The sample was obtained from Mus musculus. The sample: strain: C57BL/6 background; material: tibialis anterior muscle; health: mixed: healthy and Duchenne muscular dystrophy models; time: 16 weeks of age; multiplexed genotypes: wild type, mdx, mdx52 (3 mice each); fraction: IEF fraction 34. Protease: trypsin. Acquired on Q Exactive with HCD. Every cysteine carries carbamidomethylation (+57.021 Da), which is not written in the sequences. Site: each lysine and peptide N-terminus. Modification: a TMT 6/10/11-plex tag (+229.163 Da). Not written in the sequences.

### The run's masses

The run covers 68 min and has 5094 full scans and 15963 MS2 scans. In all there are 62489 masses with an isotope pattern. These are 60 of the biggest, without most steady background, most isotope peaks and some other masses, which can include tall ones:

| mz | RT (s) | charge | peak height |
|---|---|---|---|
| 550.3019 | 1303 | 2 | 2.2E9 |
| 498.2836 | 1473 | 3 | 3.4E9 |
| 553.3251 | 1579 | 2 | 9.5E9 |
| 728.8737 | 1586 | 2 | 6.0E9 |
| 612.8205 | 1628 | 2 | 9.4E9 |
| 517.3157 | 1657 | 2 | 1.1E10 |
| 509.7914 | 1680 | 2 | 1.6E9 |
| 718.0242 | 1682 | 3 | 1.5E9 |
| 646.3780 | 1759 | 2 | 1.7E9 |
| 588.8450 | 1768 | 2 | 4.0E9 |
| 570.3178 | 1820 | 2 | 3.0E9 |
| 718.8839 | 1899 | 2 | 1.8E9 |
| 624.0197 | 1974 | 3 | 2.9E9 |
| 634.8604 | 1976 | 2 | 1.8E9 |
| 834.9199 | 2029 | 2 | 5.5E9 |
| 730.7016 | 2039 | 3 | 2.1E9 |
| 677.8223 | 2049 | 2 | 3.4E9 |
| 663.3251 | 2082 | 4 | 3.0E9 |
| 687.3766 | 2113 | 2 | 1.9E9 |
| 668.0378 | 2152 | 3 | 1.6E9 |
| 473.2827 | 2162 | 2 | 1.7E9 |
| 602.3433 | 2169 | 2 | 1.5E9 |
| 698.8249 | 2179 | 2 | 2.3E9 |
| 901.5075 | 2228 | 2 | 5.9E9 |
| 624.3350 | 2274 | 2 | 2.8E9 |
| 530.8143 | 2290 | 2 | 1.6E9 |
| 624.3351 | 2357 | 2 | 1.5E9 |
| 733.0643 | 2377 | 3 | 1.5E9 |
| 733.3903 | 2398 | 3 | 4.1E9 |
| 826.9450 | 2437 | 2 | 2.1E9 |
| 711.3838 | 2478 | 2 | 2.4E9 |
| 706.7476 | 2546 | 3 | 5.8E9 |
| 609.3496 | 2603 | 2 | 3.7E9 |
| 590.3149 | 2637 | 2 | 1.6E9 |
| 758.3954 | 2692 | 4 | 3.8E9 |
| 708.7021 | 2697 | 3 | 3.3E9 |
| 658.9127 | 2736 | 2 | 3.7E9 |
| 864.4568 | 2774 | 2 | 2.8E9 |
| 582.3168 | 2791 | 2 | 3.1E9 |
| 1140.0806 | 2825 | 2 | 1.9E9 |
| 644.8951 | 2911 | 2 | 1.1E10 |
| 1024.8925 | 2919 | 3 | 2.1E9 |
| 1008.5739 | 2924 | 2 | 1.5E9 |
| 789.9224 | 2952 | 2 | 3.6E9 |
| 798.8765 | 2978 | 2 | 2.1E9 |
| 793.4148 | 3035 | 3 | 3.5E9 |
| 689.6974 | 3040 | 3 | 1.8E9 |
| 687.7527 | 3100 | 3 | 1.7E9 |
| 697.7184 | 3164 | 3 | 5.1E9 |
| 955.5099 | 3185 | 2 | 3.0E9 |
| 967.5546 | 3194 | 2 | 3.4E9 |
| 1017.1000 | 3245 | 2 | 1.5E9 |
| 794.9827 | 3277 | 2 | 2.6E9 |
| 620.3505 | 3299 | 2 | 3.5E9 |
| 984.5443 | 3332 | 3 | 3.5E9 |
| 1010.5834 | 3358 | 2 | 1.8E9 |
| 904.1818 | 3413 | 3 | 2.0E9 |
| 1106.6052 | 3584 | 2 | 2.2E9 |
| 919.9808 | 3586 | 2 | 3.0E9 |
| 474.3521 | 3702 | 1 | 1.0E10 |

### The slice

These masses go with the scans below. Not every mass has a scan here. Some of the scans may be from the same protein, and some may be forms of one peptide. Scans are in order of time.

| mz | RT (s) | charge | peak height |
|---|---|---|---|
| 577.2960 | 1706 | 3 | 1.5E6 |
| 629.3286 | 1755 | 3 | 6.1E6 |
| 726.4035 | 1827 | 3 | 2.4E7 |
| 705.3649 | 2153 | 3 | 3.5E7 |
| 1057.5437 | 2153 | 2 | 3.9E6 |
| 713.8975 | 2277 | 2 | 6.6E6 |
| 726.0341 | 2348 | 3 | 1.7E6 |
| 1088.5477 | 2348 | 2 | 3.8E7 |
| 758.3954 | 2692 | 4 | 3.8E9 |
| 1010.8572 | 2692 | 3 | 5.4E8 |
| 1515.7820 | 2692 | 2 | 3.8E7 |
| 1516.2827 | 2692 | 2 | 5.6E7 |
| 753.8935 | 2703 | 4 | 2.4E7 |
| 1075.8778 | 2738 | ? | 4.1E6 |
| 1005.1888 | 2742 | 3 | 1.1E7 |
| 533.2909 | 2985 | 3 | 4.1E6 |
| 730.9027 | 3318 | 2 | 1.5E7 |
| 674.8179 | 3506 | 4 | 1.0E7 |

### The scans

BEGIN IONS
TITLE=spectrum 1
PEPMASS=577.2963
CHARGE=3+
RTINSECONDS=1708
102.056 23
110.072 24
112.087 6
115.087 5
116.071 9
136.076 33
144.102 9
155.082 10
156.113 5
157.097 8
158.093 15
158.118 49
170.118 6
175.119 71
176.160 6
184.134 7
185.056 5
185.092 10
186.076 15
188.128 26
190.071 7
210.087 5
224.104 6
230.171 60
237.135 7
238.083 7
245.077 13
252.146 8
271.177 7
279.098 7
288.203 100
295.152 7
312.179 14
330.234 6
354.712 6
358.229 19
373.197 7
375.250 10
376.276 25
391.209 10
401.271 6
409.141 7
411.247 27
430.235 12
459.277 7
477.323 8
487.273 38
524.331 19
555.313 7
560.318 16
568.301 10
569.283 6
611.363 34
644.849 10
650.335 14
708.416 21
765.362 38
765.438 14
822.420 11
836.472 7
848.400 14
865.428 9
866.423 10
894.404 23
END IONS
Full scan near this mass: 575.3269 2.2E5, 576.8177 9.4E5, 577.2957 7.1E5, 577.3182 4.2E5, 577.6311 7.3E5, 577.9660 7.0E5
Peaks accounted for: 102.056 -> immonium E; 110.072 -> immonium H; 112.087 -> immonium R-NH3; 136.076 -> immonium Y; 155.082 -> int. GP; 157.097 -> int. PS-CO; 158.093 -> y1-NH3; 175.119 -> y1; 185.092 -> int. PS; 230.171 -> whole tag; 237.135 -> int. VH; 245.077 -> int. DE; 279.098 -> int. YD; 295.152 -> y2-NH3; 312.179 -> y2; 330.234 -> a1; 354.712 -> y6^2; 358.229 -> b1; 411.247 -> y3; 459.277 -> a2; 487.273 -> b2; 524.331 -> y4; 611.363 -> y5; 650.335 -> b3; 708.416 -> y6; 765.362 -> b4; 765.438 -> y7; 836.472 -> y8; 894.404 -> b5
Top candidate: QEYDEAGPSIVHR (99%)

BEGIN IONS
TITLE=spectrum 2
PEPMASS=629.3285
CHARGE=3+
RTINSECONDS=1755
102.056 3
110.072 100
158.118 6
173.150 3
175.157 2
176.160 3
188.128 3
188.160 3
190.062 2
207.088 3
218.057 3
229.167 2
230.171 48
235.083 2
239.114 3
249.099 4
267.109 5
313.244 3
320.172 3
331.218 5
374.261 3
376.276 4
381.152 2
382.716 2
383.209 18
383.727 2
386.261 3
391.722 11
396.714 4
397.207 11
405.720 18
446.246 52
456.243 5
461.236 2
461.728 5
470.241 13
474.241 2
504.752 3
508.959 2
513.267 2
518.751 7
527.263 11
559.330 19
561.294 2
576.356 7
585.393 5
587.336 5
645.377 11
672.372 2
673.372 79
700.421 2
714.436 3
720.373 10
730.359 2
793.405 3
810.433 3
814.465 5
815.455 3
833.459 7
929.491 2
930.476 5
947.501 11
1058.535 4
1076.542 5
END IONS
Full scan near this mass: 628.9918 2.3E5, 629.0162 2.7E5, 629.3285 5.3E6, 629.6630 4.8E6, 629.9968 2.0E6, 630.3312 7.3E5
Peaks accounted for: 102.056 -> immonium E; 110.072 -> immonium H; 230.171 -> whole tag; 239.114 -> int. HE-CO; 249.099 -> int. HE-H2O; 267.109 -> int. HE; 331.218 -> b1; 381.152 -> int. NHE; 396.714 -> b5-H2O^2; 397.207 -> b5-NH3^2; 405.720 -> b5^2; 446.246 -> b2; 461.236 -> b6-H2O^2; 461.728 -> b6-NH3^2; 470.241 -> b6^2; 518.751 -> b7-NH3^2; 527.263 -> b7^2; 559.330 -> b3; 585.393 -> int. NLK; 587.336 -> int. KGGD; 645.377 -> a4; 673.372 -> b4; 714.436 -> int. ENLK; 720.373 -> y5; 793.405 -> b5-NH3; 810.433 -> b5; 833.459 -> y6; 929.491 -> y7-H2O; 930.476 -> y7-NH3; 947.501 -> y7; 1058.535 -> y8-H2O; 1076.542 -> y8
Top candidate: TDLNHENLKGGDD (99%)

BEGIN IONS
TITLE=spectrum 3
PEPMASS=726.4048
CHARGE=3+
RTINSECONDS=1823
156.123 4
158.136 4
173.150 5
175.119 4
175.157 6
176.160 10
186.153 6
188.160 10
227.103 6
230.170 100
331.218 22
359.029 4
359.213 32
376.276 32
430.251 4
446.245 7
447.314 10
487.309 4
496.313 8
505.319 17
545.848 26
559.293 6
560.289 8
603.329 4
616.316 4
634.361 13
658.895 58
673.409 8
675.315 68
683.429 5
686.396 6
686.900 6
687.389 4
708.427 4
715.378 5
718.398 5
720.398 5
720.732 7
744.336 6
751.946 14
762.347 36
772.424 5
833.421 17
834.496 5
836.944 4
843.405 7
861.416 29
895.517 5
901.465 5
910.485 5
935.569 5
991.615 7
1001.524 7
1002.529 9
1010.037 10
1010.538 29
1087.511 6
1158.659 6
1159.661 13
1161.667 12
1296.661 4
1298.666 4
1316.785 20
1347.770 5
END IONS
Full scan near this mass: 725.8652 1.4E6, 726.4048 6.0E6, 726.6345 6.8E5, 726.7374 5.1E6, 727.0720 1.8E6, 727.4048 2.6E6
Peaks accounted for: 227.103 -> int. PE; 230.170 -> whole tag; 331.218 -> a1; 359.213 -> b1; 376.276 -> y1; 446.245 -> b2; 487.309 -> y2-H2O; 496.313 -> y4^2; 505.319 -> y2; 545.848 -> y5^2; 560.289 -> b3; 634.361 -> y3; 658.895 -> y7^2; 675.315 -> b4; 683.429 -> int. PEVK; 708.427 -> y8^2; 720.398 -> prec-H2O^3; 720.732 -> prec-NH3^3; 744.336 -> b5-H2O; 751.946 -> y9^2; 762.347 -> b5; 772.424 -> b10^2; 833.421 -> a6; 836.944 -> b11^2; 843.405 -> b6-H2O; 861.416 -> b6; 901.465 -> b12^2; 991.615 -> y4; 1087.511 -> b8; 1316.785 -> y7
Top candidate: ESNDSVPEVKEEK (99%)

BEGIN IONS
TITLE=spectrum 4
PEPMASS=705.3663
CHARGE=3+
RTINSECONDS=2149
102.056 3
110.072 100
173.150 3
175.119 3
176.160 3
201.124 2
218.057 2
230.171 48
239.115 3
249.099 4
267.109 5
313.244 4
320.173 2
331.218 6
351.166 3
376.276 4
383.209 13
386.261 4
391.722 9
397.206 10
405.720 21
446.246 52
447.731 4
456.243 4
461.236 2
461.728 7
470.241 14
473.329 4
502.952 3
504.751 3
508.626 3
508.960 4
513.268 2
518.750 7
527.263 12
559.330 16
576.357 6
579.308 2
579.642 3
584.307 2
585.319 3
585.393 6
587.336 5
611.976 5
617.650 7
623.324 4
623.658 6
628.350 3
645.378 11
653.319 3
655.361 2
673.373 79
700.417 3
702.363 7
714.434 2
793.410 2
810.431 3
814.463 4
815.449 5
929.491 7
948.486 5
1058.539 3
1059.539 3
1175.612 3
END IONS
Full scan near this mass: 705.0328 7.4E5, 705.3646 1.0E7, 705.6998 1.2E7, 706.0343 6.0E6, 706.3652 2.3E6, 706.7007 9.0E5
Compared with scan 2, the neutral mass is about 228.11 Da heavier. Recurring here: scan 2's b1, b2, b3, b4, b5, b5^2, b6^2 and b7^2. Moved by the same mass: that scan's y5 to 948.486 (y7 here), y7 to 1175.612 (y9 here).
Peaks accounted for: 102.056 -> immonium E; 110.072 -> immonium H; 230.171 -> whole tag; 239.115 -> int. HE-CO; 249.099 -> int. HE-H2O; 267.109 -> int. HE; 331.218 -> b1; 397.206 -> b5-NH3^2; 405.720 -> b5^2; 446.246 -> b2; 461.236 -> b6-H2O^2; 461.728 -> b6-NH3^2; 470.241 -> b6^2; 518.750 -> b7-NH3^2; 527.263 -> b7^2; 559.330 -> b3; 579.308 -> y9-H2O^2; 585.393 -> int. NLK; 587.336 -> int. KGGD; 645.378 -> a4; 655.361 -> b4-H2O; 673.373 -> b4; 714.434 -> int. ENLK; 793.410 -> b5-NH3; 810.431 -> b5; 948.486 -> y7; 1175.612 -> y9
Top candidate: TDLNHENLKGGDDLD (99%)

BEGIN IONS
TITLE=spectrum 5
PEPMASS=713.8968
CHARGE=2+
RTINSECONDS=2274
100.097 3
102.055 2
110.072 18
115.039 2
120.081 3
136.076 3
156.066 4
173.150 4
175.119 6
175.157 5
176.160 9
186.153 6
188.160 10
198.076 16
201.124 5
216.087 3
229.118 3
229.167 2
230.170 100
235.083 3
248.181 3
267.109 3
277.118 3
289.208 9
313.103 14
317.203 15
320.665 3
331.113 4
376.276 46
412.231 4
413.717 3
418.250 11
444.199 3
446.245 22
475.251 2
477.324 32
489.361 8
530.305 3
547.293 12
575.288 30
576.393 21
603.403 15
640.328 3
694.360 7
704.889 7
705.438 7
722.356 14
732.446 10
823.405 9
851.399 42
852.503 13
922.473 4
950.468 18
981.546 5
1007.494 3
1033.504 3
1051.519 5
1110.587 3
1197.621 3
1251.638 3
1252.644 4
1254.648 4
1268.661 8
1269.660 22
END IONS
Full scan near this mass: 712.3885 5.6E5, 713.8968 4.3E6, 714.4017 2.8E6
Peaks accounted for: 102.055 -> immonium E; 120.081 -> immonium F; 201.124 -> int. VT; 229.118 -> int. EV; 230.170 -> whole tag; 277.118 -> int. EF; 289.208 -> a1; 317.203 -> b1; 376.276 -> y1; 418.250 -> a2; 446.245 -> b2; 477.324 -> y2; 547.293 -> a3; 575.288 -> b3; 576.393 -> y3; 694.360 -> a4; 704.889 -> prec-H2O^2; 705.438 -> y4; 722.356 -> b4; 823.405 -> a5; 851.399 -> b5; 852.503 -> y5; 922.473 -> a6; 950.468 -> b6; 981.546 -> y6; 1033.504 -> b7-H2O; 1051.519 -> b7; 1110.587 -> y7
Top candidate: SEEFEVTK (99%)

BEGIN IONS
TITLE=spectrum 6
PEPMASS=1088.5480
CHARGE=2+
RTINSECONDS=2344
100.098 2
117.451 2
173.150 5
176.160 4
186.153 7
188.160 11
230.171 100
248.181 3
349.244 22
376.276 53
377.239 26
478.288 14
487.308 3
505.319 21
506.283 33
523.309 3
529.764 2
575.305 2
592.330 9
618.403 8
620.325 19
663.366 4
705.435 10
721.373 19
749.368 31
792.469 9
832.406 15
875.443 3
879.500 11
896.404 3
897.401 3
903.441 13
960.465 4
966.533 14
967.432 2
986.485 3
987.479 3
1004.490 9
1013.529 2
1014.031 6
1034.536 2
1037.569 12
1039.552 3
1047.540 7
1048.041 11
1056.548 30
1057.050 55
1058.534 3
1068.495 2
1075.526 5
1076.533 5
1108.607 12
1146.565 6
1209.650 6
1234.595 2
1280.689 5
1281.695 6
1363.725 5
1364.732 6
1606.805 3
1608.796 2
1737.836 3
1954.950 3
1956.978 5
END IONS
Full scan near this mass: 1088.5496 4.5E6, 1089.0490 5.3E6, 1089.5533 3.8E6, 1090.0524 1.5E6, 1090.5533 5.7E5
Peaks accounted for: 230.171 -> whole tag; 349.244 -> a1; 376.276 -> y1; 377.239 -> b1; 478.288 -> a2; 487.308 -> y2-H2O; 505.319 -> y2; 506.283 -> b2; 592.330 -> a3; 618.403 -> y3; 620.325 -> b3; 705.435 -> y4; 721.373 -> a4; 749.368 -> b4; 792.469 -> y5; 832.406 -> b5-CH4SO; 879.500 -> y6; 896.404 -> b5; 897.401 -> b5 M+1; 903.441 -> b6-CH4SO; 966.533 -> y7; 967.432 -> b6; 1004.490 -> b7-CH4SO; 1037.569 -> y8; 1056.548 -> prec-CH4SO^2; 1057.050 -> prec-CH4SO^2 M+1; 1068.495 -> b7; 1075.526 -> b8-CH4SO; 1076.533 -> b8-CH4SO M+1; 1108.607 -> y9; 1146.565 -> b9-CH4SO; 1209.650 -> y10; 1280.689 -> y11; 1281.695 -> y11 M+1; 1363.725 -> y12-CH4SO; 1364.732 -> y12-CH4SO M+1; 1606.805 -> y14-CH4SO
Top candidate: FENEM[Oxidation]ATAASSSSLEK (99%)

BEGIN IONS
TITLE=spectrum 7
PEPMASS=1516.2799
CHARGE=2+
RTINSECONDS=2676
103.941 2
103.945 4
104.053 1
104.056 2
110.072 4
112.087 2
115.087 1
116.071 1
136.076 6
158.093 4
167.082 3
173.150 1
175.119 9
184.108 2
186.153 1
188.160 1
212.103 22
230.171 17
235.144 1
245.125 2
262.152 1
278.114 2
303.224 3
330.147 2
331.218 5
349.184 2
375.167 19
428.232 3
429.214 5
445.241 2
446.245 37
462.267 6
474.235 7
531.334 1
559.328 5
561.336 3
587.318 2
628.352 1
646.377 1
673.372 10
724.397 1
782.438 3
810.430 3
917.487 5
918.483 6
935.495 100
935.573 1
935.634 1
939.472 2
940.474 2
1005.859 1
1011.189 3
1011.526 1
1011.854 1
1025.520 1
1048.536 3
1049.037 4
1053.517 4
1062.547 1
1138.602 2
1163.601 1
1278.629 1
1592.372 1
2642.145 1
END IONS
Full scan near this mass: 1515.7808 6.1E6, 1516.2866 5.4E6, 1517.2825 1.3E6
Peaks accounted for: 110.072 -> immonium H; 112.087 -> immonium R-NH3; 136.076 -> immonium Y; 158.093 -> y1-NH3; 175.119 -> y1; 184.108 -> int. PN-CO; 212.103 -> int. PN; 230.171 -> whole tag; 245.125 -> y2-NH3; 262.152 -> y2; 278.114 -> int. NY; 303.224 -> a1; 331.218 -> b1; 349.184 -> y3; 375.167 -> int. PNY; 428.232 -> b2-H2O; 445.241 -> y4-NH3; 446.245 -> b2; 462.267 -> y4; 474.235 -> int. PNYV; 531.334 -> a3; 559.328 -> b3; 561.336 -> y5; 587.318 -> int. PNYVL; 673.372 -> b4; 724.397 -> y6; 782.438 -> a5; 810.430 -> b5; 917.487 -> y8-H2O; 918.483 -> y8-H2O M+1; 935.495 -> y8; 939.472 -> b6; 940.474 -> b6 M+1; 1025.520 -> a7; 1048.536 -> b15^2; 1049.037 -> b15^2 M+1; 1053.517 -> b7; 1163.601 -> y10; 1278.629 -> y11
Top candidate: TDLNHENLKGGDDLDPNYVLSSR as its M+1 isotope (85%)

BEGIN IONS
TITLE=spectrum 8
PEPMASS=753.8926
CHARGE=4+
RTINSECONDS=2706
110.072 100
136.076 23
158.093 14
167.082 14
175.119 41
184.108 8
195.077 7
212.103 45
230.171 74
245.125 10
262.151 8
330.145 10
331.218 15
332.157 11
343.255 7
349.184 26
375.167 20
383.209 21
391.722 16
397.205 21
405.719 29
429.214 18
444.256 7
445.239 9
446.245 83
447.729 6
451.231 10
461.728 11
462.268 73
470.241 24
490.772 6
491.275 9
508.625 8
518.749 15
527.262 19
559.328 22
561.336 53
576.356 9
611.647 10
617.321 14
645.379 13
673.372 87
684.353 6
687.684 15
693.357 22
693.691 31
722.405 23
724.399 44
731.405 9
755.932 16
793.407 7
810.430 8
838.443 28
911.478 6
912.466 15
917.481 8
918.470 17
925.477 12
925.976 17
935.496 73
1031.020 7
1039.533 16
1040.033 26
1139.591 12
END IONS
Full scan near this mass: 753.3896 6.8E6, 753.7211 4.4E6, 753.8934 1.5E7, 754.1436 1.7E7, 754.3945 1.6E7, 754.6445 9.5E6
Peaks accounted for: 110.072 -> immonium H; 136.076 -> immonium Y; 158.093 -> y1-NH3; 175.119 -> y1; 184.108 -> int. PN-CO; 212.103 -> int. PN; 230.171 -> whole tag; 245.125 -> y2-NH3; 262.151 -> y2; 331.218 -> b1; 332.157 -> y3-NH3; 349.184 -> y3; 375.167 -> int. PNY; 397.205 -> b5-NH3^2; 405.719 -> b5^2; 444.256 -> y4-H2O; 445.239 -> y4-NH3; 446.245 -> b2; 461.728 -> b6-NH3^2; 462.268 -> y4; 470.241 -> b6^2; 508.625 -> b9^3; 518.749 -> b7-NH3^2; 527.262 -> b7^2; 559.328 -> b3; 561.336 -> y5; 617.321 -> b13^3; 645.379 -> a4; 673.372 -> b4; 693.357 -> b15^3; 693.691 -> b15^3 M+1; 724.399 -> y6; 793.407 -> b5-NH3; 810.430 -> b5; 838.443 -> y7; 917.481 -> y8-H2O; 918.470 -> y8-NH3; 925.477 -> b13^2; 925.976 -> b13^2 M+1; 935.496 -> y8; 1031.020 -> b15-NH3^2; 1039.533 -> b15^2; 1040.033 -> b15^2 M+1
Top candidate: TDLNHENLKGGD[Dehydrated]DLDPNYVLSSR (40%) or TDLNHENLKGGDD[Dehydrated]LDPNYVLSSR (40%)

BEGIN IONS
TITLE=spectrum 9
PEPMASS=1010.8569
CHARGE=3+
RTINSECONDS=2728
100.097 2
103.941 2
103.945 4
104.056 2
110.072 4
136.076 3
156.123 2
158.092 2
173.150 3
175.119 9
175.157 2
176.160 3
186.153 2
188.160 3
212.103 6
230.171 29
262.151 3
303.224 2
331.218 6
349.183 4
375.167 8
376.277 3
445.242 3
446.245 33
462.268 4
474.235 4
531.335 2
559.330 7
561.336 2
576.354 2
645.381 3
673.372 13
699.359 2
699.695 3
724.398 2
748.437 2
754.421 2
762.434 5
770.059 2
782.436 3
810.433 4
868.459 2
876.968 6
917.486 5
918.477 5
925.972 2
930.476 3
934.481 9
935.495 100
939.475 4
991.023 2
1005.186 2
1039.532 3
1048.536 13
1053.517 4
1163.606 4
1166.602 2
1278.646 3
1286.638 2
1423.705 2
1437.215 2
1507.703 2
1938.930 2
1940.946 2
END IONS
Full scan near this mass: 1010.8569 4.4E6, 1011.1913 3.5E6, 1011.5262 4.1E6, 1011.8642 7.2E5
Compared with scan 4, the neutral mass is about 916.47 Da heavier. Shared peaks include that scan's b1, b2, b3, b4 and b5.
Peaks accounted for: 110.072 -> immonium H; 136.076 -> immonium Y; 158.092 -> y1-NH3; 175.119 -> y1; 212.103 -> int. PN; 230.171 -> whole tag; 262.151 -> y2; 303.224 -> a1; 331.218 -> b1; 349.183 -> y3; 375.167 -> int. PNY; 445.242 -> y4-NH3; 446.245 -> b2; 462.268 -> y4; 474.235 -> int. PNYV; 531.335 -> a3; 559.330 -> b3; 561.336 -> y5; 645.381 -> a4; 673.372 -> b4; 724.398 -> y6; 762.434 -> b9^2; 782.436 -> b10-NH3^2; 810.433 -> b5; 868.459 -> b12-NH3^2; 876.968 -> b12^2; 917.486 -> y8-H2O; 918.477 -> y8-NH3; 925.972 -> b13-NH3^2; 934.481 -> b13^2; 935.495 -> y8; 939.475 -> b6; 991.023 -> b14^2; 1005.186 -> prec-NH3^3; 1039.532 -> b15-H2O^2; 1048.536 -> b15^2; 1053.517 -> b7; 1163.606 -> y10; 1166.602 -> b8; 1507.703 -> y14
Top candidate: TDLNHENLKGGDDLDPNYVLSSR (99%)

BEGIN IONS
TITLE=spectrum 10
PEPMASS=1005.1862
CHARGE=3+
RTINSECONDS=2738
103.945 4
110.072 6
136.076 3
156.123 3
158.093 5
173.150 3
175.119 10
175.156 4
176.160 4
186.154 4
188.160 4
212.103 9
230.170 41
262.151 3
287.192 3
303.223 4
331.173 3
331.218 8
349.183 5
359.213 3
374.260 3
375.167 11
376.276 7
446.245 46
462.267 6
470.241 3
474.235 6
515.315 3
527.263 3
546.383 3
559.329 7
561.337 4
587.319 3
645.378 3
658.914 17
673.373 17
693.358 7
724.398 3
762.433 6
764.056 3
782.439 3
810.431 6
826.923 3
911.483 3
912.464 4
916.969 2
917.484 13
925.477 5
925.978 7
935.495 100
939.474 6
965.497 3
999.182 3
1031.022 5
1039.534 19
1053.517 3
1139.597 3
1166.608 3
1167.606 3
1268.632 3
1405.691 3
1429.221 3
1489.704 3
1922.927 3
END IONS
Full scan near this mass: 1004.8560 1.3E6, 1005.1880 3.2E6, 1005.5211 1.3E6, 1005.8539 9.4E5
Peaks accounted for: no ion series assigned
Top candidate: not identified

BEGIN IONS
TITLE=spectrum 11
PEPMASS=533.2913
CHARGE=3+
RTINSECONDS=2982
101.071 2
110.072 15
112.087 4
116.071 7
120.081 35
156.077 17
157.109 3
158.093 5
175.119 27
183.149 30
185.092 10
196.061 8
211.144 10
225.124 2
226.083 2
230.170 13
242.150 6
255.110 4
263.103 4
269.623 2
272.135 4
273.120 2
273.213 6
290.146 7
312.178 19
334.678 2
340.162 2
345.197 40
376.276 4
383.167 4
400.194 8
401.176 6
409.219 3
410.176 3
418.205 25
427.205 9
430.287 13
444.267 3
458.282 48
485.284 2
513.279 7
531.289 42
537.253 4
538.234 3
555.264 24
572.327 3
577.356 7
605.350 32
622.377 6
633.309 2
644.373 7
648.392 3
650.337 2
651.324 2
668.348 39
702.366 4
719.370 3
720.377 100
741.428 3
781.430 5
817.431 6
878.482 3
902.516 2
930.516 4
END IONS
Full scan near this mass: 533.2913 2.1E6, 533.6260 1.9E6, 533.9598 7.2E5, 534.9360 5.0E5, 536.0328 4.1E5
Peaks accounted for: 101.071 -> immonium Q; 110.072 -> immonium H; 112.087 -> immonium R-NH3; 120.081 -> immonium F; 156.077 -> y1; 183.149 -> int. PI-CO; 211.144 -> int. PI; 230.170 -> whole tag; 242.150 -> int. IQ; 263.103 -> int. FD; 269.623 -> y4-NH3^2; 272.135 -> int. DR; 312.178 -> y2; 334.678 -> y5^2; 345.197 -> b1; 400.194 -> int. QDR; 410.176 -> y3-NH3; 427.205 -> y3; 430.287 -> a2; 458.282 -> b2; 513.279 -> int. IQDR; 537.253 -> y4-H2O; 538.234 -> y4-NH3; 555.264 -> y4; 577.356 -> a3; 605.350 -> b3; 650.337 -> y5-H2O; 651.324 -> y5-NH3; 668.348 -> y5; 702.366 -> b4-H2O; 720.377 -> b4; 781.430 -> y6; 817.431 -> b5; 878.482 -> y7; 902.516 -> a6; 930.516 -> b6
Top candidate: DLFDPIIQDRH (99%)

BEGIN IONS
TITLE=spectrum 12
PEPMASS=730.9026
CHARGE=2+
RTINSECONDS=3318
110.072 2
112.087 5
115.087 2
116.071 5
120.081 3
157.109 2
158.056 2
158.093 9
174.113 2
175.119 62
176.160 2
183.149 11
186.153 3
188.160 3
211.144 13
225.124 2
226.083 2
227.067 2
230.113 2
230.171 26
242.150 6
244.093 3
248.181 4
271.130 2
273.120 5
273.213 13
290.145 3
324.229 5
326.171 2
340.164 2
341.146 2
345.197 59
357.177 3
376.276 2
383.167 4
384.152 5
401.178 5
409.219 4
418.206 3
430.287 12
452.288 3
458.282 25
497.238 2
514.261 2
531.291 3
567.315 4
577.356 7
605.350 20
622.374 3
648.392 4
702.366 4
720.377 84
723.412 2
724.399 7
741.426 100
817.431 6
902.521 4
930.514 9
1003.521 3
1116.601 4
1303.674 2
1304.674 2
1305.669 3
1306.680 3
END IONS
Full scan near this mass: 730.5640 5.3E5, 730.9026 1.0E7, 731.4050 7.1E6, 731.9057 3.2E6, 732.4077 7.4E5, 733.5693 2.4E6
Relative to scan 11, this peptide measures about 137.06 Da lighter. Shared peaks include that scan's b1, b2, b3, b4, b5 and b6. Shifted by that mass: that scan's y2 to 175.119 (y1 here), y3 to 290.145 (y2 here), y4 to 418.206 (y3 here), y5 to 531.291 (y4 here), y7 to 741.426 (y6 here).
Peaks accounted for: 112.087 -> immonium R-NH3; 120.081 -> immonium F; 157.109 -> y1-H2O; 158.093 -> y1-NH3; 175.119 -> y1; 183.149 -> int. PI-CO; 211.144 -> int. PI; 230.171 -> whole tag; 242.150 -> int. IQ; 244.093 -> int. QD; 273.120 -> y2-NH3; 290.145 -> y2; 324.229 -> int. PII; 326.171 -> int. DPI; 345.197 -> b1; 357.177 -> int. IQD; 401.178 -> y3-NH3; 418.206 -> y3; 430.287 -> a2; 452.288 -> int. PIIQ; 458.282 -> b2; 514.261 -> y4-NH3; 531.291 -> y4; 567.315 -> int. PIIQD; 577.356 -> a3; 605.350 -> b3; 702.366 -> b4-H2O; 720.377 -> b4; 723.412 -> y6-H2O; 724.399 -> y6-NH3; 741.426 -> y6; 817.431 -> b5; 902.521 -> a6; 930.514 -> b6; 1003.521 -> y8; 1116.601 -> y9
Top candidate: DLFDPIIQDR (99%)

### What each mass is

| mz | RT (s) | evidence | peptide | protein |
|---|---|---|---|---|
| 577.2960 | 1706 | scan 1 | QEYDEAGPSIVHR | Acta1 (or a close relative) |
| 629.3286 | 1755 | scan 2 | TDLNHENLKGGDD | Ckm |
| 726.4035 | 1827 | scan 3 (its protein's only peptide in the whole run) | ESNDSVPEVKEEK | Hsdl2 (rests on one peptide) |
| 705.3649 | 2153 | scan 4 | TDLNHENLKGGDDLD | Ckm |
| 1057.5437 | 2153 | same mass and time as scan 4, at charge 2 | TDLNHENLKGGDDLD | Ckm |
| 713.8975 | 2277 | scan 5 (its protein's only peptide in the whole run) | SEEFEVTK | Mydgf (rests on one peptide) |
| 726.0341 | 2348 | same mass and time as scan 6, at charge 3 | FENEM[Oxidation]ATAASSSSLEK | Acta1 (or a close relative) |
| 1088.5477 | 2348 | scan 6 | FENEM[Oxidation]ATAASSSSLEK | Acta1 (or a close relative) |
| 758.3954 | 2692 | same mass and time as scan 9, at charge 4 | TDLNHENLKGGDDLDPNYVLSSR | Ckm |
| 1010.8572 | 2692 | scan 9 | TDLNHENLKGGDDLDPNYVLSSR | Ckm |
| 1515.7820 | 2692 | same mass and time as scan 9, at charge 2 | TDLNHENLKGGDDLDPNYVLSSR | Ckm |
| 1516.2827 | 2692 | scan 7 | TDLNHENLKGGDDLDPNYVLSSR as its M+1 isotope | Ckm |
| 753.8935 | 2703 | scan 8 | TDLNHENLKGGD[Dehydrated]DLDPNYVLSSR (only a guess) | Ckm, if the peptide is right |
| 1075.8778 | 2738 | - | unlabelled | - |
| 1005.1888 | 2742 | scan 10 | unlabelled | - |
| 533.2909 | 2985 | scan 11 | DLFDPIIQDRH | Ckm |
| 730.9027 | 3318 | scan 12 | DLFDPIIQDR | Ckm |
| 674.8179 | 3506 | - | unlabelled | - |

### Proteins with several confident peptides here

- Scans 1 and 6: 2 peptides of Actin, alpha skeletal muscle (Acta1, P68134). These scans cover residues 225-240 and 362-374 of its 377 residues. Each could also come from a close relative.
- Scans 2, 4, 7, 9, 11 and 12: 5 peptides of Creatine kinase M-type (Ckm, P07310). These scans cover residues 87-97 and 108-130 of its 381 residues. Scan 8 may belong here too.